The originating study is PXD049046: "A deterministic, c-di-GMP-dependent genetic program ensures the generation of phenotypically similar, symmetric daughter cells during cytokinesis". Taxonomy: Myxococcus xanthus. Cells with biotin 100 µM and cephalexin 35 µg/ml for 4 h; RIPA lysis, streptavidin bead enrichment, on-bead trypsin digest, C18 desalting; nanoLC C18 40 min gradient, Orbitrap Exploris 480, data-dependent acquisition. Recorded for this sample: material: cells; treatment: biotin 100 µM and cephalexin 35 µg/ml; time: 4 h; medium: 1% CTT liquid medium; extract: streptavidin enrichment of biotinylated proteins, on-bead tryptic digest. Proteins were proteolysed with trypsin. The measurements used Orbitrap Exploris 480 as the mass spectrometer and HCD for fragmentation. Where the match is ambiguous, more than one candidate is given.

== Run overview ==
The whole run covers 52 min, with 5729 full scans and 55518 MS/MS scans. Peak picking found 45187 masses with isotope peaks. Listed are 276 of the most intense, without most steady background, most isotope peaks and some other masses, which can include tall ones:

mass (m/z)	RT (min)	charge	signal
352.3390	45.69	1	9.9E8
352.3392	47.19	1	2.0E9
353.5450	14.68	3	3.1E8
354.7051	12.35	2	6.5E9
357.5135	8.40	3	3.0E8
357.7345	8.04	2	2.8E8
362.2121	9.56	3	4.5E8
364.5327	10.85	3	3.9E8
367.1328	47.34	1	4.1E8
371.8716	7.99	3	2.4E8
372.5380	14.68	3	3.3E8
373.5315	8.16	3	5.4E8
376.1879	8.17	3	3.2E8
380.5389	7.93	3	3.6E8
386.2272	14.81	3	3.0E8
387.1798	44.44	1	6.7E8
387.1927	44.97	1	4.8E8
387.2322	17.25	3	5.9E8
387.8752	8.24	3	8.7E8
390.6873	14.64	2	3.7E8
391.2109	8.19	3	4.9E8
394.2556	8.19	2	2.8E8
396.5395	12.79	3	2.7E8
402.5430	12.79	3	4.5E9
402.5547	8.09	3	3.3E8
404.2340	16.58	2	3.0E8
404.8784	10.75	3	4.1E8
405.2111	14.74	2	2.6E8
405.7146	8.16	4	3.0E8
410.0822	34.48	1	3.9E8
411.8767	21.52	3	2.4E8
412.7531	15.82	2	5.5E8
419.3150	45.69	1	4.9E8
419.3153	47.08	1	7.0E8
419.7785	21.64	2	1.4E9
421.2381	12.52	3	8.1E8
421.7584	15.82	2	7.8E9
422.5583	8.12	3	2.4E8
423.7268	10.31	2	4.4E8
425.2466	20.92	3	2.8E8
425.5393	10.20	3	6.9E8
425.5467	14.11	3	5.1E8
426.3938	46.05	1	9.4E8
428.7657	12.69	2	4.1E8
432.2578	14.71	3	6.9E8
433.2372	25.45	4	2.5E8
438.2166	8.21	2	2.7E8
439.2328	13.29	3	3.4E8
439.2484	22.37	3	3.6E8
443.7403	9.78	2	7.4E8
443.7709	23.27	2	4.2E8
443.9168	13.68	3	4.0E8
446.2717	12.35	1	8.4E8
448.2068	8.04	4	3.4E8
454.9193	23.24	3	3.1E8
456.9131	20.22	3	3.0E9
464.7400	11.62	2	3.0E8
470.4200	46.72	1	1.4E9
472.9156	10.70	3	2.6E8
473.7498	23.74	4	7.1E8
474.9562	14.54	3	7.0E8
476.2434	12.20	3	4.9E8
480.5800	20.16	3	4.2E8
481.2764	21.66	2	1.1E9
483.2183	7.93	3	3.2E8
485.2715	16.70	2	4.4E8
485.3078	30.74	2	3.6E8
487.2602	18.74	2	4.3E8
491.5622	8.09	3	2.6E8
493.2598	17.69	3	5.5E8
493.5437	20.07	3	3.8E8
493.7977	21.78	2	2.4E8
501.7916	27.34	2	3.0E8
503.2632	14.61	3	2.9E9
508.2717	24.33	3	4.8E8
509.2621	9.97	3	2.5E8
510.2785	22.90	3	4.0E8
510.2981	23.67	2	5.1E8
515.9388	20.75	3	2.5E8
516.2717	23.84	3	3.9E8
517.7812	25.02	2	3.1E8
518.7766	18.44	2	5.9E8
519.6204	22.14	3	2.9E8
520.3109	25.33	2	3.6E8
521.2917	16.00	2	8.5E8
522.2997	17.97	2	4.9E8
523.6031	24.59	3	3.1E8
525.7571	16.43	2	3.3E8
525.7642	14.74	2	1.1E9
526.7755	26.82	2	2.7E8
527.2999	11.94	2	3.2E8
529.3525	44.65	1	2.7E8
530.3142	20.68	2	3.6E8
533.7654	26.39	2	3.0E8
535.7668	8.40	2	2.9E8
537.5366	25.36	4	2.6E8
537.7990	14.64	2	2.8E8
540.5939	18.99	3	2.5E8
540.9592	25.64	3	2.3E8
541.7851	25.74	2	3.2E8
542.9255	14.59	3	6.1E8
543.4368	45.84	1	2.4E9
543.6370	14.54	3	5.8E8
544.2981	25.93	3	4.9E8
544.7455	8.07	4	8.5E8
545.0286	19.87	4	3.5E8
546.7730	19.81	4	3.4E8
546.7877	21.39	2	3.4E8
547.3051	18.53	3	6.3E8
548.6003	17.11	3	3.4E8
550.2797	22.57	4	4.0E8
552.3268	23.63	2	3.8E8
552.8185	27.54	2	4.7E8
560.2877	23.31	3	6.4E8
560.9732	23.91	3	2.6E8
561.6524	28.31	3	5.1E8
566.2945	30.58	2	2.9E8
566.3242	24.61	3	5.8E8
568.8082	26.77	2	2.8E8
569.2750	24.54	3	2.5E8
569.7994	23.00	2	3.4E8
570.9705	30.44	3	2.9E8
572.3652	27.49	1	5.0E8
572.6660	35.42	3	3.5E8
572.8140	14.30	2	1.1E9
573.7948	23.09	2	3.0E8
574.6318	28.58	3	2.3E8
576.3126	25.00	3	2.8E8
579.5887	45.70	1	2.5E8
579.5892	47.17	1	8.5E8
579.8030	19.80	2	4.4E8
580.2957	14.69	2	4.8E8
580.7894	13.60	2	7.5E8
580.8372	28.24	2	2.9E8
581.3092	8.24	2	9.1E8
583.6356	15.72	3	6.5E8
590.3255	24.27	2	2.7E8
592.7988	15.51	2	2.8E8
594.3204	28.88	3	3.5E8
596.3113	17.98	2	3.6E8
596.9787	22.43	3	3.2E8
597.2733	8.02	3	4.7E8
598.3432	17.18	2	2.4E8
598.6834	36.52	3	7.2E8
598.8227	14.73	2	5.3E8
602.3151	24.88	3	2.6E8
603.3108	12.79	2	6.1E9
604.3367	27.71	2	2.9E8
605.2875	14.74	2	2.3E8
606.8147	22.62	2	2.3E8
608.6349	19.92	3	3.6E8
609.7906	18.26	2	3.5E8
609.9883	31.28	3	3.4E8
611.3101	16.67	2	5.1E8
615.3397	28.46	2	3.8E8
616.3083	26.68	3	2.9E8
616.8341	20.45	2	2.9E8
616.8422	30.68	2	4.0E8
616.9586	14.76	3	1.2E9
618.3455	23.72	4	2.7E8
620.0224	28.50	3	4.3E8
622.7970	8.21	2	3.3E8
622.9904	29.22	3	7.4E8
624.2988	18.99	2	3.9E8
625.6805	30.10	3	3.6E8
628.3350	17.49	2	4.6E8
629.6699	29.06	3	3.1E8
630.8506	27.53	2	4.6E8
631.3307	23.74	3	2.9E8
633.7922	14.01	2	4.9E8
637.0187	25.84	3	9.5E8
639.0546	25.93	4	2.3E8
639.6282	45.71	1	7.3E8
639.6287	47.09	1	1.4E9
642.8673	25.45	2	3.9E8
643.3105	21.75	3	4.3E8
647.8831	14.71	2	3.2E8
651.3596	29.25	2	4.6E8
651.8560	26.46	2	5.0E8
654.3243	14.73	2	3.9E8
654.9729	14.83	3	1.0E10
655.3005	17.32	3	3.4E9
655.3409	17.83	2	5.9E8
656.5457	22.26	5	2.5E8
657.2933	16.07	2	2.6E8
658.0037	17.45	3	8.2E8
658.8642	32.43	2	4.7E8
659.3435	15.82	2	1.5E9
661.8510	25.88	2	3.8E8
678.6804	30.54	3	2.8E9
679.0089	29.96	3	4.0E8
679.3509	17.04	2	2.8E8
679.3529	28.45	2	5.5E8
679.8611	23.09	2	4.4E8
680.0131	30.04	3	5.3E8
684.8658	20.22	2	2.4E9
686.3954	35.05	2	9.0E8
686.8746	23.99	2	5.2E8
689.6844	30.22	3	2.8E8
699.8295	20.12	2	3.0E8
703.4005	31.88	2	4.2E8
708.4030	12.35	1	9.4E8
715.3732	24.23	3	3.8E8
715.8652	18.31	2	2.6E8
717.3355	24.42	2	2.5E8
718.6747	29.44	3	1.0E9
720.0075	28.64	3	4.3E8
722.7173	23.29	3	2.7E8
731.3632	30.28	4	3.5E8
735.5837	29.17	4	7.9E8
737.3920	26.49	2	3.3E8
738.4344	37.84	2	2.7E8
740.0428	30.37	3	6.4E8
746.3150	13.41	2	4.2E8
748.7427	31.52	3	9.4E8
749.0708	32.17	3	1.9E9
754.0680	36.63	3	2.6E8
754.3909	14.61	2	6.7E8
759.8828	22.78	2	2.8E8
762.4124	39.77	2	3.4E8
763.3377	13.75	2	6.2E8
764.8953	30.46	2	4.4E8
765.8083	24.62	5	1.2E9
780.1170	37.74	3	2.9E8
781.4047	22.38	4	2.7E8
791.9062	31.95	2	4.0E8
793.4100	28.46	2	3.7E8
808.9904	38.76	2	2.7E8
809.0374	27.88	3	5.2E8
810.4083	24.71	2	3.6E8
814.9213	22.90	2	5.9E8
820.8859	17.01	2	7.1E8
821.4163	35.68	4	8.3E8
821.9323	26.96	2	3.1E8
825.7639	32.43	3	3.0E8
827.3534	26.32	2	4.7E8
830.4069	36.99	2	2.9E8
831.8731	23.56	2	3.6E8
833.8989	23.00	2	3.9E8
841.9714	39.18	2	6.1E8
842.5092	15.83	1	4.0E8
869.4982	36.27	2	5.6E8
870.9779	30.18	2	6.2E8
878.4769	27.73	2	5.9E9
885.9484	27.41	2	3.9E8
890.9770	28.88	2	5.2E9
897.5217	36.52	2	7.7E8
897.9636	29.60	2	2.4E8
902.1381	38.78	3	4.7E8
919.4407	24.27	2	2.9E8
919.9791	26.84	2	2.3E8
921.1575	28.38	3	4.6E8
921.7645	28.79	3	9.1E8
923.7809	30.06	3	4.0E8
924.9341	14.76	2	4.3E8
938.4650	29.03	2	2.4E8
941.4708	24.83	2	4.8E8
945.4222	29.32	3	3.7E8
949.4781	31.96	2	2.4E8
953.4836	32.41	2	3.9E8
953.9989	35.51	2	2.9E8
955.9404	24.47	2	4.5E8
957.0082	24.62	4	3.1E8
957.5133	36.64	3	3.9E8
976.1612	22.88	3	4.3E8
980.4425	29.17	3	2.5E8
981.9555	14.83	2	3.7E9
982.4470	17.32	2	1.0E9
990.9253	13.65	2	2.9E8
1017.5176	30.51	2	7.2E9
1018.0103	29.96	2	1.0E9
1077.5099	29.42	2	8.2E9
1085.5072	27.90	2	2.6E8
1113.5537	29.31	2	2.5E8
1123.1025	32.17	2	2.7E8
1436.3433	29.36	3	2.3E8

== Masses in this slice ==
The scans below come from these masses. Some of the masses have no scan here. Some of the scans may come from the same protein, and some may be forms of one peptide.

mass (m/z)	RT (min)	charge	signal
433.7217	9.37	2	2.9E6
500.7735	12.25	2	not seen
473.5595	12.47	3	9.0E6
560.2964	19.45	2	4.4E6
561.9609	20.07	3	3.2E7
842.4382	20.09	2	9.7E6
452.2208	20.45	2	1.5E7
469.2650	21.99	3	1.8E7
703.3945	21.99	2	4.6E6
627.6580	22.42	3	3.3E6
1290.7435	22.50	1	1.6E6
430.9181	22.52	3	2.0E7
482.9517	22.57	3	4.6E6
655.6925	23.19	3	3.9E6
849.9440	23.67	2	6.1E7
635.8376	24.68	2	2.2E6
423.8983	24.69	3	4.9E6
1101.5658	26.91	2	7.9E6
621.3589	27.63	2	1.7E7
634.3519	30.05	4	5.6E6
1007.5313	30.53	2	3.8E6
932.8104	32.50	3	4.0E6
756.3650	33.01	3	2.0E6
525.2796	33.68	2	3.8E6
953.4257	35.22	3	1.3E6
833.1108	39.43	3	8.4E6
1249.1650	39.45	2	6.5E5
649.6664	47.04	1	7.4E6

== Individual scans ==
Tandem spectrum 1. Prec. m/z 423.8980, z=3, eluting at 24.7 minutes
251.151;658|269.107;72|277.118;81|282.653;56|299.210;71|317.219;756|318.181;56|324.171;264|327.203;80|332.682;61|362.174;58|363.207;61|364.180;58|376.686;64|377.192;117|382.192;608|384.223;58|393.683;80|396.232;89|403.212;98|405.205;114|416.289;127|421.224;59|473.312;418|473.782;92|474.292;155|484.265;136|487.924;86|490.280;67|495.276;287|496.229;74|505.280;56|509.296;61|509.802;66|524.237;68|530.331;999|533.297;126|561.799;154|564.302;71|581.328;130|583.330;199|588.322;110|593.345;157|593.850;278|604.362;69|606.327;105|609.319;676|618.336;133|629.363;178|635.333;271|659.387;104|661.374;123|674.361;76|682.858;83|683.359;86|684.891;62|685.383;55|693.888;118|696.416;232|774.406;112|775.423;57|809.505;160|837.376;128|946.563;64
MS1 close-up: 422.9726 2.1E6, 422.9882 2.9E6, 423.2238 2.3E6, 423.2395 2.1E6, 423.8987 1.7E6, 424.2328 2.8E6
Candidate: LHMLNMGGVIGK
Estimated confidence: 0.99
Annotation: 251.151 (b2), 269.107 (HM internal), 299.210 (y3-18), 317.219 (y3), 327.203 (GGVI internal), 362.174 (b6-17(2+)), 364.180 (b3-18), 382.192 (b3), 416.289 (y4), 473.312 (y5), 495.276 (b4), 530.331 (y6), 581.328 (a5), 609.319 (b5), 661.374 (y7), 775.423 (y8), 837.376 (b8-17)

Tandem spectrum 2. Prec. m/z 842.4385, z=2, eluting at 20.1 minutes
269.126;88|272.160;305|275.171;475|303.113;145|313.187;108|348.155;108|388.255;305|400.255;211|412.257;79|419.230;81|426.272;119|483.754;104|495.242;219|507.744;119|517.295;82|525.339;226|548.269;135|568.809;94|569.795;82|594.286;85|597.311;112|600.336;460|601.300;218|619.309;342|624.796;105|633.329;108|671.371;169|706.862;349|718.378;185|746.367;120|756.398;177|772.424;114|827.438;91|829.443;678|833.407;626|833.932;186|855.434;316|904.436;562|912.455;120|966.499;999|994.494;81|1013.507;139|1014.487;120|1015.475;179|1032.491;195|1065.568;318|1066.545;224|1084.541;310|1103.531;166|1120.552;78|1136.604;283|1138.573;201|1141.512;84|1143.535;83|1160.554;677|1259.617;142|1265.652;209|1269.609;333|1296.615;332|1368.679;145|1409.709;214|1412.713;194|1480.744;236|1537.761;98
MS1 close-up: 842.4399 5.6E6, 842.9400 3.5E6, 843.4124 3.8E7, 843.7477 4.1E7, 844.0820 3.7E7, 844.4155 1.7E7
Candidate: TAVFEAVHGTAPDIAGK
Estimated confidence: 0.99
Annotation: 272.160 (b3), 275.171 (y3), 348.155 (FEA internal), 388.255 (y4), 419.230 (b4), 483.754 (y10(2+)), 548.269 (b5), 568.809 (y12(2+)), 600.336 (y6), 601.300 (b6-18), 619.309 (b6), 633.329 (y13(2+)), 671.371 (y7), 706.862 (y14(2+)), 718.378 (b7), 756.398 (y15(2+)), 772.424 (y8), 827.438 (a8), 829.443 (y9), 833.932 (parent-17(2+)), 855.434 (b8), 912.455 (b9), 966.499 (y10), 1013.507 (b10), 1065.568 (y11), 1084.541 (b11), 1136.604 (y12), 1265.652 (y13), 1296.615 (b13), 1409.709 (b14), 1412.713 (y14), 1480.744 (b15), 1537.761 (b16)
Probably mixed in: VKPGNPLDTDTMVGAQASNDQLEK (3+, m/z 843.41): 517.295 (y4), 746.367 (y6), 904.436 (y8), 1032.491 (y9), 1103.531 (y10), 1138.573 (b11), 1160.554 (y11), 1259.617 (y12), 1269.609 (b12), 1368.679 (b13)

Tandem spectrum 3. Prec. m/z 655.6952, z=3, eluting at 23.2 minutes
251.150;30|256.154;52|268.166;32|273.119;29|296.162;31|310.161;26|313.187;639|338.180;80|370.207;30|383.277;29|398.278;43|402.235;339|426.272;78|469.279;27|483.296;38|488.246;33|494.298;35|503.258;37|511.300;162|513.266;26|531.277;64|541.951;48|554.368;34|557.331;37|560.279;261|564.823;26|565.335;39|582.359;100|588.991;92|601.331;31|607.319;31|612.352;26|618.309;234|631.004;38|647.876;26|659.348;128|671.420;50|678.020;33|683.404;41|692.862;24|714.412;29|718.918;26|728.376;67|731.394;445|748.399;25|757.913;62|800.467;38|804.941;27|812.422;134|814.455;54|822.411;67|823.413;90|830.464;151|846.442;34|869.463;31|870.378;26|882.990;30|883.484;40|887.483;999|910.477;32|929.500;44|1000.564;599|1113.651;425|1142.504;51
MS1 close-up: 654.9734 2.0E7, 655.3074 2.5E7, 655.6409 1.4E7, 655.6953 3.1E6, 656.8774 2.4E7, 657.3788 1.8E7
Candidate: TVHLASEVKAEEGAVVAVR
Estimated confidence: 0.90
Annotation: 296.162 (b6-18(2+)), 338.180 (b3), 564.823 (y11(2+)), 588.991 (y17(3+)), 671.420 (y7), 757.913 (y15(2+)), 800.467 (y8), 814.455 (y16(2+)), 846.442 (b17(2+)), 882.990 (y17(2+)), 883.484 (y17(2+) 13C), 887.483 (b18-17(2+)), 929.500 (y9)
Probably mixed in: NAHSATTWSGQYVGGAEAR (3+, m/z 654.97): 503.258 (y5), 560.279 (y6), 659.348 (y7), 822.411 (y8)

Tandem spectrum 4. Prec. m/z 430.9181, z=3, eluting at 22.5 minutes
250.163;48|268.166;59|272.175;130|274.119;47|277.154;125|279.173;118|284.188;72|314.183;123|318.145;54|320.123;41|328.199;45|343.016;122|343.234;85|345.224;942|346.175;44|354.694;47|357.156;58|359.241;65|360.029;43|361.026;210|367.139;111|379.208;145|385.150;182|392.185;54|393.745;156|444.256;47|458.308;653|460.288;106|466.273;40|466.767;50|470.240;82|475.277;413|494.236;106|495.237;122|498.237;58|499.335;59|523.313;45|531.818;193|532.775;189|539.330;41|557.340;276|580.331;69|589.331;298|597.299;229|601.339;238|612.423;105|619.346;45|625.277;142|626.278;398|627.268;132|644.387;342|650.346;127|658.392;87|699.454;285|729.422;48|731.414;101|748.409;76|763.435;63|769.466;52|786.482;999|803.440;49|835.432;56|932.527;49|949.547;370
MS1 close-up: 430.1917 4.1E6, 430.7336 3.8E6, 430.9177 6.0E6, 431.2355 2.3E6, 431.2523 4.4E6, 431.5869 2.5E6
Candidate: LDLYSSLRPVK
Estimated confidence: 0.99
Annotation: 343.234 (y3), 392.185 (DLY internal), 393.745 (y7(2+)), 444.256 (SSLR internal), 466.273 (y8-18(2+)), 466.767 (y8-17(2+)), 475.277 (y8(2+)), 499.335 (y4), 531.818 (y9(2+)), 580.331 (y10-18(2+)), 589.331 (y10(2+)), 612.423 (y5), 699.454 (y6), 786.482 (y7), 932.527 (y8-17), 949.547 (y8)

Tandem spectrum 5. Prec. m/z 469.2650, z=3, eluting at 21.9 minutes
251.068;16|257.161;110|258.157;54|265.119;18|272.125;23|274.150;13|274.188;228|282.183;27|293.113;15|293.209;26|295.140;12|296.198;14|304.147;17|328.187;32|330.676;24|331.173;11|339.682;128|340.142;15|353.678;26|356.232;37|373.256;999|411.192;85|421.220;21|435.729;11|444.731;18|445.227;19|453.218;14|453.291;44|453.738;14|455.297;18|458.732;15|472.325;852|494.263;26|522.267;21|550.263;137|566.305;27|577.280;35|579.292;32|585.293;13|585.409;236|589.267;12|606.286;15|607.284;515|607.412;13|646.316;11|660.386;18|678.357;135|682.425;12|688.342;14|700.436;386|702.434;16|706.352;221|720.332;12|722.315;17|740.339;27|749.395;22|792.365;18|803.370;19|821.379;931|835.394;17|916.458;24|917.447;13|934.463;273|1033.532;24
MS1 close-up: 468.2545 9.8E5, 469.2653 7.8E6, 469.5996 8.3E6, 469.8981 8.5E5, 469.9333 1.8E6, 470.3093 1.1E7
Candidate: TRYEGVDLVVVR
Estimated confidence: 0.99
Annotation: 257.161 (y2-17), 258.157 (b2), 265.119 (YE-28 internal), 272.125 (GVD internal), 274.188 (y2), 293.113 (YE internal), 293.209 (y5(2+)), 295.140 (b5-18(2+)), 304.147 (b5(2+)), 328.187 (VDL internal), 353.678 (b6(2+)), 356.232 (y3-17), 373.256 (y3), 411.192 (b7(2+)), 421.220 (b3), 455.297 (y4-17), 458.732 (b8-18(2+)), 472.325 (y4), 522.267 (a4), 550.263 (b4), 566.305 (y10-17(2+)), 579.292 (a5), 585.409 (y5), 607.284 (b5), 678.357 (a6), 682.425 (y6-18), 688.342 (b6-18), 700.436 (y6), 706.352 (b6), 803.370 (b7-18), 821.379 (b7), 916.458 (b8-18), 934.463 (b8), 1033.532 (b9)

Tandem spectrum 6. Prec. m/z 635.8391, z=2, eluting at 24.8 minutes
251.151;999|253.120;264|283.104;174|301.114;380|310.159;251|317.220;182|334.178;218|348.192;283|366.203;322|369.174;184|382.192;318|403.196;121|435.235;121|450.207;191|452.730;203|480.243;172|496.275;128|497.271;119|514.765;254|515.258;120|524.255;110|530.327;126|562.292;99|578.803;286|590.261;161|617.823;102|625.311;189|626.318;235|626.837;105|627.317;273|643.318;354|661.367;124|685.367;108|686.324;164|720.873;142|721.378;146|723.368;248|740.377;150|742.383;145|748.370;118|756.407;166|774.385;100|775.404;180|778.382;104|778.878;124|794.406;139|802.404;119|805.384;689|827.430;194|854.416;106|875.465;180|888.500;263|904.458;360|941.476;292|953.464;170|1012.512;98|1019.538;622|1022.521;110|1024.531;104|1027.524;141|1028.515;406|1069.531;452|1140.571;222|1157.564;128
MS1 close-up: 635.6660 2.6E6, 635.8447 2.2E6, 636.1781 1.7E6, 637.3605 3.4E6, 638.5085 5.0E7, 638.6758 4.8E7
Candidate: LHMLNMGGVIGK picked at isotope +1
Estimated confidence: 0.90
Annotation: 251.151 (b2), 317.220 (y3), 382.192 (b3), 530.327 (y6), 562.292 (b11(2+)), 578.803 (y11(2+)), 626.837 (parent-17(2+)), 661.367 (y7), 775.404 (y8), 854.416 (b8), 888.500 (y9), 953.464 (b9), 1019.538 (y10)

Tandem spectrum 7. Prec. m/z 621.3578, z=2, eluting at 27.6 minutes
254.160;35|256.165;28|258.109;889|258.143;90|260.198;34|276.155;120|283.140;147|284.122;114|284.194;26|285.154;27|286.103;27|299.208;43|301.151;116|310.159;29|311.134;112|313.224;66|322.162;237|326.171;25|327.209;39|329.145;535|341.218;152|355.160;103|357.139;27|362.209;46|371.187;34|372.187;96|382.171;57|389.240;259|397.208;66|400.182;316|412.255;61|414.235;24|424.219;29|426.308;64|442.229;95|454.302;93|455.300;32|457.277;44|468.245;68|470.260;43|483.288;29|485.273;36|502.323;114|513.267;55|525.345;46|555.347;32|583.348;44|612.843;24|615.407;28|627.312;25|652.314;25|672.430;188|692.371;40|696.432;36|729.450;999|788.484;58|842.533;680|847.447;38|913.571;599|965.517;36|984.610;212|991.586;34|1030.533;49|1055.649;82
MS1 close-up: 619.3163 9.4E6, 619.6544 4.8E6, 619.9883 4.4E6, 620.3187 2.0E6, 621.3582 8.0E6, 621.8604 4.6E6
Candidate: ADAAALGGLILEK
Estimated confidence: 0.99
Annotation: 256.165 (AAL internal), 258.109 (b3), 258.143 (y2-18), 276.155 (y2), 284.194 (GLI internal), 301.151 (a4), 311.134 (b4-18), 329.145 (b4), 341.218 (LGGL internal), 372.187 (a5), 382.171 (b5-18), 389.240 (y3), 400.182 (b5), 485.273 (a6), 502.323 (y4), 513.267 (b6), 612.843 (parent-17(2+)), 615.407 (y5), 627.312 (b8), 672.430 (y6), 729.450 (y7), 842.533 (y8), 913.571 (y9), 984.610 (y10), 1055.649 (y11)

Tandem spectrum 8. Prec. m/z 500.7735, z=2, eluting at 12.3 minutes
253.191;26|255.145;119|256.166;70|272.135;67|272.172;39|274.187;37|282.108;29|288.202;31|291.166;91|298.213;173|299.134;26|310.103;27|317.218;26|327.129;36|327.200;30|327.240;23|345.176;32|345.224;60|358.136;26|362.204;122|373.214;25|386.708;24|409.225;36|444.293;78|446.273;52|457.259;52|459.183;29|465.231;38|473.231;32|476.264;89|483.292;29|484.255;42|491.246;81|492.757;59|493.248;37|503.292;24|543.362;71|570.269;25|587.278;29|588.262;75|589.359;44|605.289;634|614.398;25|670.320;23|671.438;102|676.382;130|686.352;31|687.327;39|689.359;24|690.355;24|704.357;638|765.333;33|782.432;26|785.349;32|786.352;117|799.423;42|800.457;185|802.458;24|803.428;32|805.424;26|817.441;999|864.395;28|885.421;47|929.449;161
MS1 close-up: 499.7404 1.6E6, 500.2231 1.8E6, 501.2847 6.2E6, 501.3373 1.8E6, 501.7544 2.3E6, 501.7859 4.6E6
Candidate: AEEGAVVAVR
Estimated confidence: 0.90
Annotation: 274.187 (y2), 345.224 (y3), 444.293 (y4), 543.362 (y5), 614.398 (y6), 800.457 (y8)
Probably mixed in: AILVNENTK (2+, m/z 501.28): 298.213 (b3), 362.204 (y3), 491.246 (y4), 605.289 (y5), 704.357 (y6), 817.441 (y7)

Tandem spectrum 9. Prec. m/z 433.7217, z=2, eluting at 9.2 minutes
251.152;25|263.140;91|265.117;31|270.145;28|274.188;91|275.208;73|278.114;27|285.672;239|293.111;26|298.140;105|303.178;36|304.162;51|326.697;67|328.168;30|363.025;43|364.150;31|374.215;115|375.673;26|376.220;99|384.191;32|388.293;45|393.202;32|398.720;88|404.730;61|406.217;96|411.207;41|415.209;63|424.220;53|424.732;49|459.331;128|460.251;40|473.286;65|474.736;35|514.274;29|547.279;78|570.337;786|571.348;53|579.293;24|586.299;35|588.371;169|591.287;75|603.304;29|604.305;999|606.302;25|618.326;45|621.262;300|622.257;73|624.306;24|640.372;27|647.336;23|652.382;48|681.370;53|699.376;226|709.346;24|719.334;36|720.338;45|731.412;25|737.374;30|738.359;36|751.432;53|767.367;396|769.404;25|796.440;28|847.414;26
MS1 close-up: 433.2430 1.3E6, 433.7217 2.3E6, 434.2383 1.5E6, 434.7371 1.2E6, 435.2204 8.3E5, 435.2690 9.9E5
Candidate: VYGSGEVR
Estimated confidence: 0.99
Annotation: 263.140 (b2), 274.188 (y2), 375.673 (y7-17(2+)), 384.191 (y7(2+)), 460.251 (y4), 547.279 (y5), 586.299 (y6-18), 604.305 (y6), 767.367 (y7)
Probably mixed in: GGYEALKK (2+, m/z 433.24): 275.208 (y2), 278.114 (b3), 388.293 (y3), 459.331 (y4), 588.371 (y5), 751.432 (y6)

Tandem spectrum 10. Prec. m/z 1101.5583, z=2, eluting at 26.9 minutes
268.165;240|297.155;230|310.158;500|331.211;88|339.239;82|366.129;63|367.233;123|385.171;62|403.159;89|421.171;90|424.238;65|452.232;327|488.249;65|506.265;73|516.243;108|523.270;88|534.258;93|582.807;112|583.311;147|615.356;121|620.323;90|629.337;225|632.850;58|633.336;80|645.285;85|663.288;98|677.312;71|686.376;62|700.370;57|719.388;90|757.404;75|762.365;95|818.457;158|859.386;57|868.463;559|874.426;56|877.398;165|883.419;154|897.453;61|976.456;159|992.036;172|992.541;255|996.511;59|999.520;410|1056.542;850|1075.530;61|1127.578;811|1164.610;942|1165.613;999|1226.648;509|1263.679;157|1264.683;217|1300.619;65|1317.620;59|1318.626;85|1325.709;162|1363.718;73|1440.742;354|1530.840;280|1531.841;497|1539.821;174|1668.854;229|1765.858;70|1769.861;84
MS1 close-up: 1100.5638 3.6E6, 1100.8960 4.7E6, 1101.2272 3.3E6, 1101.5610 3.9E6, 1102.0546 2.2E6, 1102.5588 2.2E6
Candidate: EAYGIEVDVVAGPATDNAVGVR
Estimated confidence: 0.99
Annotation: 297.155 (AGPA internal), 331.211 (y3), 385.171 (PATD internal), 403.159 (b4-18), 421.171 (b4), 516.243 (b5-18), 534.258 (b5), 615.356 (y6), 645.285 (b6-18), 762.365 (b7), 859.386 (b8-18), 877.398 (b8), 976.456 (b9), 999.520 (y10), 1056.542 (y11), 1075.530 (b10), 1127.578 (y12), 1226.648 (y13), 1325.709 (y14), 1440.742 (y15), 1539.821 (y16), 1668.854 (y17)

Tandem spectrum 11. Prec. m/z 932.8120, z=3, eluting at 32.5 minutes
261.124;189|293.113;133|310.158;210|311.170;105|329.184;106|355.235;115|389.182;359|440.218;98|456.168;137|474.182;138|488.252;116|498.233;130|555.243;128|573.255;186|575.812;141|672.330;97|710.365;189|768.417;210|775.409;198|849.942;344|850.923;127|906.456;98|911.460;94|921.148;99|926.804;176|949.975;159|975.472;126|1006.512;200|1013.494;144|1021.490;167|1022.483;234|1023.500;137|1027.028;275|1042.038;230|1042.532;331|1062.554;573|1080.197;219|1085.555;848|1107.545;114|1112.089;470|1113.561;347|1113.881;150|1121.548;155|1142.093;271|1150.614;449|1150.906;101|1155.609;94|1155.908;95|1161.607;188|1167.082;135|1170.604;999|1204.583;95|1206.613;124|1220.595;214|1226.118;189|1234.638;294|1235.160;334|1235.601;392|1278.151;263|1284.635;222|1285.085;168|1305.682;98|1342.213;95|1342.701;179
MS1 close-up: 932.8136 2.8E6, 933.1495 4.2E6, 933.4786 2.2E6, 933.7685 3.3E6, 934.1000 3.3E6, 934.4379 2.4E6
Candidate: DAGTEVVAK[+226.0776]YGTNLPHETVEAVLR picked at isotope +1
Estimated confidence: 0.40
Annotation: 311.170 (TNL-18 internal), 329.184 (TNL internal), 456.168 (b5-18), 474.182 (b5), 555.243 (b6-18), 573.255 (b6), 575.812 (y10(2+)), 672.330 (b7), 768.417 (y14(2+)), 849.942 (y15(2+)), 926.804 (parent-17(3+)), 1027.028 (y16(2+)), 1062.554 (y17(2+)), 1112.089 (y18(2+)), 1150.614 (y10), 1161.607 (y19(2+)), 1226.118 (y20(2+))

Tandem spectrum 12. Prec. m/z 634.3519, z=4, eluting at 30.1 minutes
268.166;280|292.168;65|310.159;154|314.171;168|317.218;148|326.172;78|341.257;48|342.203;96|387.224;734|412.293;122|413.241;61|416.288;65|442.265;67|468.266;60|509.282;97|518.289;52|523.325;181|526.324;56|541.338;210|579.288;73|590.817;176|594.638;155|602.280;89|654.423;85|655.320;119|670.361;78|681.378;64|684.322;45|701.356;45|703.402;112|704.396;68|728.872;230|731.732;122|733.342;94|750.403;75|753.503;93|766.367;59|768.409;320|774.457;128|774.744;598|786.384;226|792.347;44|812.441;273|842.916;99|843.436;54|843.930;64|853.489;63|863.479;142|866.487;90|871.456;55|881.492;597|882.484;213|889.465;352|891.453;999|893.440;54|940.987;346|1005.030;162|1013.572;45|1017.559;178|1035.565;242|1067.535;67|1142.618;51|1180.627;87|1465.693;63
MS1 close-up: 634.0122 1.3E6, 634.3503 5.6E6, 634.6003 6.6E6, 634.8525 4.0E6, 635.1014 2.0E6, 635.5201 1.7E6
Candidate: VLEALKVPLDFEYKDAGTEVVAK
Estimated confidence: 0.99
Annotation: 292.168 (YK internal), 314.171 (LEA internal), 317.218 (y3), 326.172 (PLD internal), 341.257 (LKV internal), 342.203 (b3), 412.293 (ALKV internal), 413.241 (b4), 416.288 (y4), 442.265 (EALK internal), 509.282 (y10(2+)), 526.324 (b5), 590.817 (y11(2+)), 594.638 (y16(3+)), 602.280 (PLDFE internal), 654.423 (b6), 670.361 (y18(3+)), 703.402 (y7), 728.872 (y13(2+)), 731.732 (y20(3+)), 774.744 (y21(3+)), 786.384 (y14(2+)), 812.441 (y22(3+)), 871.456 (y9-18), 889.465 (y9), 891.453 (y16(2+)), 940.987 (y17(2+)), 1005.030 (y18(2+)), 1017.559 (y10), 1180.627 (y11)

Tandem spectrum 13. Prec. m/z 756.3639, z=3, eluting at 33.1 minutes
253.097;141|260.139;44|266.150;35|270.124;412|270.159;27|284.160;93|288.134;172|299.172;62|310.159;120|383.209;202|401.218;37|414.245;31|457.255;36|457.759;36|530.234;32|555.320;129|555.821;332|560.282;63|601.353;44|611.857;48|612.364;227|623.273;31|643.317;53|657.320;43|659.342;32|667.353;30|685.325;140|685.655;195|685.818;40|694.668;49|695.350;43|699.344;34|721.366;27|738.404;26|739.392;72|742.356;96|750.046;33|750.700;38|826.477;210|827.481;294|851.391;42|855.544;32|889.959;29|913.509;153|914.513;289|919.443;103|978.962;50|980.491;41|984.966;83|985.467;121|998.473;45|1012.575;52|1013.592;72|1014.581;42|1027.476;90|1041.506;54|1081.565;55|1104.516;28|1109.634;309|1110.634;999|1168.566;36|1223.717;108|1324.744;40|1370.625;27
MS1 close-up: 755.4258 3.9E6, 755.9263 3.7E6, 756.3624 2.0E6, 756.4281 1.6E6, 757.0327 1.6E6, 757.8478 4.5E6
Candidate: ANIMK[+226.0776]LSDGLFLDC[+57.0215]C[+57.0215]RK
Estimated confidence: 0.40
Annotation: 299.172 (b3), 623.273 (y4), 685.818 (y11(2+)), 742.356 (y12(2+)), 750.700 (parent-17(3+)), 851.391 (y6), 919.443 (y13(2+)), 984.966 (y14(2+)), 985.467 (y14(2+) 13C), 998.473 (y7), 1041.506 (y15(2+)), 1168.566 (y9), 1370.625 (y11)

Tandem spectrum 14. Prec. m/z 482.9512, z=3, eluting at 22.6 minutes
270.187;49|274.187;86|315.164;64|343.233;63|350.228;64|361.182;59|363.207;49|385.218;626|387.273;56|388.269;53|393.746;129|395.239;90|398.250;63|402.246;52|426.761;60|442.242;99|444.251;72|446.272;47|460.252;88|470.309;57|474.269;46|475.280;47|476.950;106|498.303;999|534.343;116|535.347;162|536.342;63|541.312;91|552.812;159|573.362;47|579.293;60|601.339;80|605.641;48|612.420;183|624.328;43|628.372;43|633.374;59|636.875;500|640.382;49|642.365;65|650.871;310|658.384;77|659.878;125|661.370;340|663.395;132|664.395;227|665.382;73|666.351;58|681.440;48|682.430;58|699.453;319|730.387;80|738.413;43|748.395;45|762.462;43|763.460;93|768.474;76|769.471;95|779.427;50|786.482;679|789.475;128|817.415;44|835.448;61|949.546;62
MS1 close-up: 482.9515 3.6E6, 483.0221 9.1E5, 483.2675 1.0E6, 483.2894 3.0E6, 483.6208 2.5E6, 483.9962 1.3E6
Relative to scan 4, this peptide measures about 156.10 Da heavier. The peaks in common include scan 4's y3, y5, y6, y7, y7(2+), y8 and y8(2+).
Candidate: RLDLYSSLRPVK
Estimated confidence: 0.99
Annotation: 270.187 (b2), 343.233 (y3), 350.228 (y6(2+)), 385.218 (b3), 393.746 (y7(2+)), 470.309 (a4), 475.280 (y8(2+)), 476.950 (parent-18(3+)), 498.303 (b4), 552.812 (b9(2+)), 601.339 (b10(2+)), 612.420 (y5), 633.374 (a5), 636.875 (y11-18(2+)), 642.365 (b11-17(2+)), 650.871 (b11(2+)), 661.370 (b5), 681.440 (y6-18), 682.430 (y6-17), 699.453 (y6), 730.387 (b6-18), 748.395 (b6), 768.474 (y7-18), 786.482 (y7), 817.415 (b7-18), 949.546 (y8)

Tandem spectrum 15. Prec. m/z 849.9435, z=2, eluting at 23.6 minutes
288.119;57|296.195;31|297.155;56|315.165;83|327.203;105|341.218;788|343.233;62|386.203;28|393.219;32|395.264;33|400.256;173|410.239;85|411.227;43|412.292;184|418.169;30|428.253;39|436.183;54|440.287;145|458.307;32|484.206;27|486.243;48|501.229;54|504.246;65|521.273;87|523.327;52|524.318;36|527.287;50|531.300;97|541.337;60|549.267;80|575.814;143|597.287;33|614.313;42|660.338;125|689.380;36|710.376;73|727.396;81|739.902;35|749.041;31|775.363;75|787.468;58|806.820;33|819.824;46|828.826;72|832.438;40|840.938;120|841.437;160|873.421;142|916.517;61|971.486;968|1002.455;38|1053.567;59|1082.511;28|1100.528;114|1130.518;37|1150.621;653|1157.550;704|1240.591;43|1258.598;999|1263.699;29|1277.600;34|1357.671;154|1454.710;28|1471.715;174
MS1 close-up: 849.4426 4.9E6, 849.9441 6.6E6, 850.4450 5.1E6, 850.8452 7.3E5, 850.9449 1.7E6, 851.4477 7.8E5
Candidate: YGTNLPHETVEAVLR
Estimated confidence: 0.99
Annotation: 418.169 (b4-18), 436.183 (b4), 458.307 (y4), 521.273 (a5), 527.287 (y9(2+)), 549.267 (b5), 575.814 (y10(2+)), 689.380 (y12(2+)), 739.902 (y13(2+)), 787.468 (y7), 840.938 (parent-18(2+)), 841.437 (parent-17(2+)), 916.517 (y8), 1053.567 (y9), 1150.621 (y10), 1263.699 (y11)
Probably mixed in: ILNVTGEPVDEMGPVK (2+, m/z 849.44): 341.218 (b3), 343.233 (y3), 400.256 (y4), 440.287 (b4), 531.300 (y5), 541.337 (b5), 660.338 (y6), 727.396 (b7), 775.363 (y7), 971.486 (y9), 1100.528 (y10), 1157.550 (y11), 1258.598 (y12), 1357.671 (y13), 1471.715 (y14)

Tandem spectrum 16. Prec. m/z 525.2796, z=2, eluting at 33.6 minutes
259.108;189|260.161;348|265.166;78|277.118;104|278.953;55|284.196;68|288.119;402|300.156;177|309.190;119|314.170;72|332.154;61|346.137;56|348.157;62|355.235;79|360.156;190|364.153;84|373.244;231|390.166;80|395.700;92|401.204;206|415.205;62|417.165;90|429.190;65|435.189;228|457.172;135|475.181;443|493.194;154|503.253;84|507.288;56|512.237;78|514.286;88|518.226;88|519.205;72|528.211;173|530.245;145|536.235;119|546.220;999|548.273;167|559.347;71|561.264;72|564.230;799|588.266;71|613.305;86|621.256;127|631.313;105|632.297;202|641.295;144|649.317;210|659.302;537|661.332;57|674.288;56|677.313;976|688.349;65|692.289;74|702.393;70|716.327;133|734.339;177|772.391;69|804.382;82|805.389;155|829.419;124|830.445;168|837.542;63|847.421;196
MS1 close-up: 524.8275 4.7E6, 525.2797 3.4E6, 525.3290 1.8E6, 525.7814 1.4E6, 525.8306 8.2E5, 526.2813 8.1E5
Candidate: EFTDAIIGAL
Estimated confidence: 0.99
Annotation: 259.108 (b2-18), 260.161 (y3), 277.118 (b2), 284.196 (IIG internal), 288.119 (TDA internal), 300.156 (DAI internal), 355.235 (y4-18), 360.156 (b3-18), 364.153 (FTD internal), 373.244 (y4), 401.204 (TDAI internal), 435.189 (FTDA internal), 475.181 (b4-18), 493.194 (b4), 536.235 (a5), 546.220 (b5-18), 564.230 (b5), 649.317 (a6), 659.302 (b6-18), 677.313 (b6), 772.391 (b7-18), 847.421 (b8)

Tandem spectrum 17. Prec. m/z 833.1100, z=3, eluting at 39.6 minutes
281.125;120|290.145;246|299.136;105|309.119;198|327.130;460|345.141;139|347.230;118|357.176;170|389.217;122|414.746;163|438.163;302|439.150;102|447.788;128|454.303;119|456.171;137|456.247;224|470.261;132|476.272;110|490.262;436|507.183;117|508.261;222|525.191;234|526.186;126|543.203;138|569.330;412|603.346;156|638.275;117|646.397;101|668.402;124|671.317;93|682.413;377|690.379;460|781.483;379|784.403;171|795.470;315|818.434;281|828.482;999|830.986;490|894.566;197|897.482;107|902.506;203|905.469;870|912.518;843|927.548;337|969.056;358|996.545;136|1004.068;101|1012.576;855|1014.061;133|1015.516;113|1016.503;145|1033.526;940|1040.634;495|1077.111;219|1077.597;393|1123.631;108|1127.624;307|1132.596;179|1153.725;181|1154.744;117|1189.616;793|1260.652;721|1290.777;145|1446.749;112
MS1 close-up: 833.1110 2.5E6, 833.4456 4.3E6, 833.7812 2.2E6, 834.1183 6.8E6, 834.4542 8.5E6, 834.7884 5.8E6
Candidate: ENTESLYAGLEHIIVPGVVESLK
Estimated confidence: 0.99
Annotation: 327.130 (b3-18), 345.141 (b3), 347.230 (y3), 414.746 (y8(2+)), 456.171 (b4-18), 476.272 (y4), 543.203 (b5-18), 795.470 (y15(2+)), 828.482 (y8), 830.986 (y16(2+)), 912.518 (y17(2+)), 927.548 (y9), 969.056 (y18(2+)), 1004.068 (y19-17(2+)), 1012.576 (y19(2+)), 1040.634 (y10), 1127.624 (y21(2+)), 1153.725 (y11), 1290.777 (y12)

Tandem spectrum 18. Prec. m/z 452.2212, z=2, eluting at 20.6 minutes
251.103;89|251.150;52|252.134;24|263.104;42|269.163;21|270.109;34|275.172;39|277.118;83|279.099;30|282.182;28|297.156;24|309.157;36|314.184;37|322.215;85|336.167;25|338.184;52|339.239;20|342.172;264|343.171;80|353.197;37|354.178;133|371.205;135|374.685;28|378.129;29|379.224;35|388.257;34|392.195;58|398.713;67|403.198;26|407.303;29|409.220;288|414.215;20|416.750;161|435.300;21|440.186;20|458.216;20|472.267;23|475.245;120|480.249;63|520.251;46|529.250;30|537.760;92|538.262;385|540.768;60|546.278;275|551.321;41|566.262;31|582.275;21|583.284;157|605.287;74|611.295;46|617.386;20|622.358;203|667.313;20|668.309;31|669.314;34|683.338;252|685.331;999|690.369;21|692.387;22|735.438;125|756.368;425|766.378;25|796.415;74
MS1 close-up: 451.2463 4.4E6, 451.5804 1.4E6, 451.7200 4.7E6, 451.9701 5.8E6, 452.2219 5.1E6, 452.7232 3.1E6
Candidate: FAFEYAR
Estimated confidence: 0.95
Annotation: 277.118 (FE internal), 338.184 (a3), 343.171 (y5(2+)), 392.195 (y3-17), 409.220 (y3), 520.251 (y4-18), 538.262 (y4), 668.309 (y5-17), 685.331 (y5), 756.368 (y6)
Probably mixed in: KGQGPDFDYLHAHYR (4+, m/z 451.72): 314.184 (b3), 371.205 (b4), 475.245 (y3), 546.278 (y4), 583.284 (b6), 683.338 (y5)

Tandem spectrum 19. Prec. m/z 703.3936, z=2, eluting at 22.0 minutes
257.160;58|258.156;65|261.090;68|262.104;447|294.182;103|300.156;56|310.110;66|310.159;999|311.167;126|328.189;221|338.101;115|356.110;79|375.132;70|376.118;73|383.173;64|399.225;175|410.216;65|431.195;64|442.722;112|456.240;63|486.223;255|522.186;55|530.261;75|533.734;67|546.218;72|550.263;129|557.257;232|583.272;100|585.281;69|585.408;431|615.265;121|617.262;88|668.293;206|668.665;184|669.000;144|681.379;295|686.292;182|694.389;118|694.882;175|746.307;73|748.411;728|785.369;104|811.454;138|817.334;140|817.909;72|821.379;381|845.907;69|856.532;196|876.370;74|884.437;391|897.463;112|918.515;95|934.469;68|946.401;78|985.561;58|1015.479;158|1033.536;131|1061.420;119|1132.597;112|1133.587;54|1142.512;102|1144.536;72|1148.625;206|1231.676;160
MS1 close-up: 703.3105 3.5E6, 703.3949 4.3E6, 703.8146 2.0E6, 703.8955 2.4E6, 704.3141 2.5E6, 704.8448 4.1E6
Same neutral mass as scan 5, at another charge and at about the same time. Shared peaks include that scan's b2, b4, b7, b8, b9 and y5.
Candidate: TRYEGVDLVVVR
Estimated confidence: 0.99
Annotation: 257.160 (y2-17), 258.156 (b2), 328.189 (VDL internal), 550.263 (b4), 585.408 (y5), 694.389 (parent-18(2+)), 694.882 (parent-17(2+)), 821.379 (b7), 856.532 (y8), 934.469 (b8), 985.561 (y9), 1033.536 (b9), 1132.597 (b10), 1148.625 (y10), 1231.676 (b11)

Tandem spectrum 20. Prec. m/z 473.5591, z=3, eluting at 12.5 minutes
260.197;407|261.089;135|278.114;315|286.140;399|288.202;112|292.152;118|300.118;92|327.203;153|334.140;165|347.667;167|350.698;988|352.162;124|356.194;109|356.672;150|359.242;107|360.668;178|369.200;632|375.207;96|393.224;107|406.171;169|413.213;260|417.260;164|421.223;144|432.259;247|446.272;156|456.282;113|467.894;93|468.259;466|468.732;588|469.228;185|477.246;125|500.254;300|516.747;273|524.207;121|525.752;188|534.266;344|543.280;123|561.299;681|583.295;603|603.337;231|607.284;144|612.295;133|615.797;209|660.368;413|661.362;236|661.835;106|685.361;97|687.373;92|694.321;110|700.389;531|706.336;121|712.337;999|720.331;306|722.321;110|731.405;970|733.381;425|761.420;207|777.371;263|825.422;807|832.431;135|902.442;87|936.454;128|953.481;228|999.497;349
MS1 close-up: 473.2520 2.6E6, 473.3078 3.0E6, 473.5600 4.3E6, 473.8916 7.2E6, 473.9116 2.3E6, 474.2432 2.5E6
Candidate: STYNQLEDVHGR
Estimated confidence: 0.99
Annotation: 292.152 (y5(2+)), 334.140 (b3-18), 347.667 (y6-18(2+)), 352.162 (DVH internal), 356.194 (NQL internal), 356.672 (y6(2+)), 369.200 (y3), 406.171 (YNQ internal), 413.213 (y7(2+)), 468.732 (y8-17(2+)), 477.246 (y8(2+)), 525.752 (y9-17(2+)), 534.266 (y9(2+)), 583.295 (y5), 607.284 (y10-17(2+)), 615.797 (y10(2+)), 694.321 (y6-18), 712.337 (y6), 825.422 (y7), 936.454 (y8-17), 953.481 (y8)

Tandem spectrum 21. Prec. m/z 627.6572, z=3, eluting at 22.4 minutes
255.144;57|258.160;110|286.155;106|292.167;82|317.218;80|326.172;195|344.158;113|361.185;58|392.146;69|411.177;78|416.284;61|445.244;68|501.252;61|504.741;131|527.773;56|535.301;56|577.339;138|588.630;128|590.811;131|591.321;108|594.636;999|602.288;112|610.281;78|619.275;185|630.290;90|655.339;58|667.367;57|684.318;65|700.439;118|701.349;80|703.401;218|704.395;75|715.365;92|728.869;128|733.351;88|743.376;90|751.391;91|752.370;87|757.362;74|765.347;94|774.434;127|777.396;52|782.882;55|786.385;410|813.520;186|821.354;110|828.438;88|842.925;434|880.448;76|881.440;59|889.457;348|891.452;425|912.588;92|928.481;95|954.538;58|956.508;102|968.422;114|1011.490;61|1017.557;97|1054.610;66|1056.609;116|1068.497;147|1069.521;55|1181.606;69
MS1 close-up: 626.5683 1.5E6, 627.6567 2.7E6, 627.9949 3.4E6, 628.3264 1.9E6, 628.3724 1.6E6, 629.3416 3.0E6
Against scan 12, this peptide measures about 653.43 Da lighter. Shared peaks include scan 12's y7, y9, y10, y11(2+), y13(2+), y14(2+), y16(2+) and y16(3+).
Candidate: VPLDFEYKDAGTEVVAK
Estimated confidence: 0.99
Annotation: 317.218 (y3), 326.172 (PLD internal), 392.146 (DFE internal), 416.284 (y4), 590.811 (y11(2+)), 594.636 (y16(3+)), 655.339 (y12(2+)), 701.349 (b6), 703.401 (y7), 728.869 (y13(2+)), 733.351 (b13(2+)), 765.347 (PLDFEY internal), 774.434 (y8), 782.882 (b14(2+)), 786.385 (y14(2+)), 842.925 (y15(2+)), 889.457 (y9), 891.452 (y16(2+)), 1017.557 (y10)

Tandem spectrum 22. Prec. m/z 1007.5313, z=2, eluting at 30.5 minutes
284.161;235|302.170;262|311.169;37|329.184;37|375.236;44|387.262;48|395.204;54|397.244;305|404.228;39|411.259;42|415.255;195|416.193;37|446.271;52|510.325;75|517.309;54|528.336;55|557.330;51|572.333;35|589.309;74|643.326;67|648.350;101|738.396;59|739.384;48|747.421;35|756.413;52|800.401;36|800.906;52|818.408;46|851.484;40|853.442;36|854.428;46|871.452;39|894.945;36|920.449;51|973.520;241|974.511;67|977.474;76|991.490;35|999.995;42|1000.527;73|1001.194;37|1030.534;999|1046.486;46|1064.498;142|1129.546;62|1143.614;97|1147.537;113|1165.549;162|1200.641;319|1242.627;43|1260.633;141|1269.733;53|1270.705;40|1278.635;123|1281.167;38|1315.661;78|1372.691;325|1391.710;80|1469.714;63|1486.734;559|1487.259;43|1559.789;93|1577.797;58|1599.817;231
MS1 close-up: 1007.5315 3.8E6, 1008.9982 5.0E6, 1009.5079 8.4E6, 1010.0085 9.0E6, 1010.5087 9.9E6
Candidate: TVTIINGDGIGPEVMAATVR
Estimated confidence: 0.99
Annotation: 284.161 (b3-18), 302.170 (b3), 375.236 (y3), 387.262 (a4), 397.244 (b4-18), 415.255 (b4), 446.271 (y4), 510.325 (b5-18), 517.309 (y5), 528.336 (b5), 648.350 (y6), 747.421 (y7), 853.442 (b9-18), 854.428 (b9-17), 871.452 (b9), 973.520 (y9), 1030.534 (y10), 1143.614 (y11), 1200.641 (y12), 1315.661 (y13), 1372.691 (y14), 1469.714 (y15-17), 1486.734 (y15), 1599.817 (y16)

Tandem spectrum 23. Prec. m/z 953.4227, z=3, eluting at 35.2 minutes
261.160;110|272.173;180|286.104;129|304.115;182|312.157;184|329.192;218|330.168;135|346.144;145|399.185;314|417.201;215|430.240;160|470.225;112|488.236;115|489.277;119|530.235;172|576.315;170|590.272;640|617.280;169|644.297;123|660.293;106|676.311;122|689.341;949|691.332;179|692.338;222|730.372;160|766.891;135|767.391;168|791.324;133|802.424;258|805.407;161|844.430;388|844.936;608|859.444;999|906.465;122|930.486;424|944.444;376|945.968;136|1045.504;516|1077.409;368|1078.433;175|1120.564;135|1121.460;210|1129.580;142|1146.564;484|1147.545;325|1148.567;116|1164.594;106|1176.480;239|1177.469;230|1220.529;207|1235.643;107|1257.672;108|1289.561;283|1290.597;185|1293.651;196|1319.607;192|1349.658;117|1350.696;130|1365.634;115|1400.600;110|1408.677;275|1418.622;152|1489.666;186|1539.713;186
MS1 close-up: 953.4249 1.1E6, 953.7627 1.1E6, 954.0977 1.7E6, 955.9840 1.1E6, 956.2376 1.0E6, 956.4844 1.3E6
Candidate: DTLSMQDSGADVVMDFTDAGIVC[+57.0215]TGPR
Estimated confidence: 0.99
Annotation: 272.173 (y2), 312.157 (b3-18), 329.192 (y3), 330.168 (b3), 346.144 (VMD internal), 399.185 (b4-18), 417.201 (b4), 430.240 (y4), 530.235 (b5-18), 590.272 (y5), 689.341 (y6), 791.324 (b7), 802.424 (y7), 859.444 (y8), 930.486 (y9), 1045.504 (y10), 1121.460 (b11), 1146.564 (y11), 1220.529 (b12), 1293.651 (y12), 1408.677 (y13), 1539.713 (y14)

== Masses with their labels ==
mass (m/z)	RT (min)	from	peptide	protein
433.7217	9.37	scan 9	VYGSGEVR	Isocitrate dehydrogenase, NAD-dependent (Q1CYR1)
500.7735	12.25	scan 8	AEEGAVVAVR	DUF1611 domain-containing protein (Q1D260)
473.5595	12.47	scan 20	STYNQLEDVHGR	DUF1611 domain-containing protein (Q1D260)
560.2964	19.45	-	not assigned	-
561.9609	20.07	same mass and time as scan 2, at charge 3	TAVFEAVHGTAPDIAGK	Isocitrate dehydrogenase, NAD-dependent (Q1CYR1)
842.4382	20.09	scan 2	TAVFEAVHGTAPDIAGK	Isocitrate dehydrogenase, NAD-dependent (Q1CYR1)
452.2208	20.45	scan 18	FAFEYAR	Isocitrate dehydrogenase, NAD-dependent (Q1CYR1)
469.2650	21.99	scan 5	TRYEGVDLVVVR	Isocitrate dehydrogenase, NAD-dependent (Q1CYR1)
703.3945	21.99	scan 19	TRYEGVDLVVVR	Isocitrate dehydrogenase, NAD-dependent (Q1CYR1)
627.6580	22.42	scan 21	VPLDFEYKDAGTEVVAK	Isocitrate dehydrogenase, NAD-dependent (Q1CYR1)
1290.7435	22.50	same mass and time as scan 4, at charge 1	LDLYSSLRPVK	Isocitrate dehydrogenase, NAD-dependent (Q1CYR1)
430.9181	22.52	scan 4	LDLYSSLRPVK	Isocitrate dehydrogenase, NAD-dependent (Q1CYR1)
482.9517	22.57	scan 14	RLDLYSSLRPVK	Isocitrate dehydrogenase, NAD-dependent (Q1CYR1)
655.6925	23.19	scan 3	TVHLASEVKAEEGAVVAVR	DUF1611 domain-containing protein (Q1D260)
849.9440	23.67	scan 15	YGTNLPHETVEAVLR	Isocitrate dehydrogenase, NAD-dependent (Q1CYR1)
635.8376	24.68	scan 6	LHMLNMGGVIGK picked at isotope +1	DUF1611 domain-containing protein (Q1D260)
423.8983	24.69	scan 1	LHMLNMGGVIGK	DUF1611 domain-containing protein (Q1D260)
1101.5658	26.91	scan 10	EAYGIEVDVVAGPATDNAVGVR	DUF1611 domain-containing protein (Q1D260)
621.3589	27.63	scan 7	ADAAALGGLILEK	DUF1611 domain-containing protein (Q1D260)
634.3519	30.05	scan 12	VLEALKVPLDFEYKDAGTEVVAK	Isocitrate dehydrogenase, NAD-dependent (Q1CYR1)
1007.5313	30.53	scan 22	TVTIINGDGIGPEVMAATVR	Isocitrate dehydrogenase, NAD-dependent (Q1CYR1)
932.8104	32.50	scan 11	DAGTEVVAK[+226.0776]YGTNLPHETVEAVLR picked at isotope +1 (only a guess)	Isocitrate dehydrogenase, NAD-dependent (Q1CYR1), if the peptide is right
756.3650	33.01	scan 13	ANIMK[+226.0776]LSDGLFLDC[+57.0215]C[+57.0215]RK (only a guess)	Isocitrate dehydrogenase, NAD-dependent (Q1CYR1), if the peptide is right
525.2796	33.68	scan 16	EFTDAIIGAL	Isocitrate dehydrogenase, NAD-dependent (Q1CYR1)
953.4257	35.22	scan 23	DTLSMQDSGADVVMDFTDAGIVC[+57.0215]TGPR	DUF1611 domain-containing protein (Q1D260)
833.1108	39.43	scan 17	ENTESLYAGLEHIIVPGVVESLK	Isocitrate dehydrogenase, NAD-dependent (Q1CYR1)
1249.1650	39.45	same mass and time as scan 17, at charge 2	ENTESLYAGLEHIIVPGVVESLK	Isocitrate dehydrogenase, NAD-dependent (Q1CYR1)
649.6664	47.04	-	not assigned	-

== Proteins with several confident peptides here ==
- Scans 1, 3, 6, 7, 8, 10, 20 and 23: 7 peptides of DUF1611 domain-containing protein (MXAN_5109, Q1D260). These scans cover residues 20-38, 44-55, 92-103, 198-224, 294-315 and 330-342 of its 353 residues.
- Scans 2, 4, 5, 9, 12, 14, 15, 16, 17, 18, 19, 21 and 22: 12 peptides of Isocitrate dehydrogenase, NAD-dependent (MXAN_6337, Q1CYR1). These scans cover residues 6-63, 90-101, 108-142, 155-161, 255-271, 306-313 and 325-334 of its 334 residues. Scans 11 and 13 may belong here too.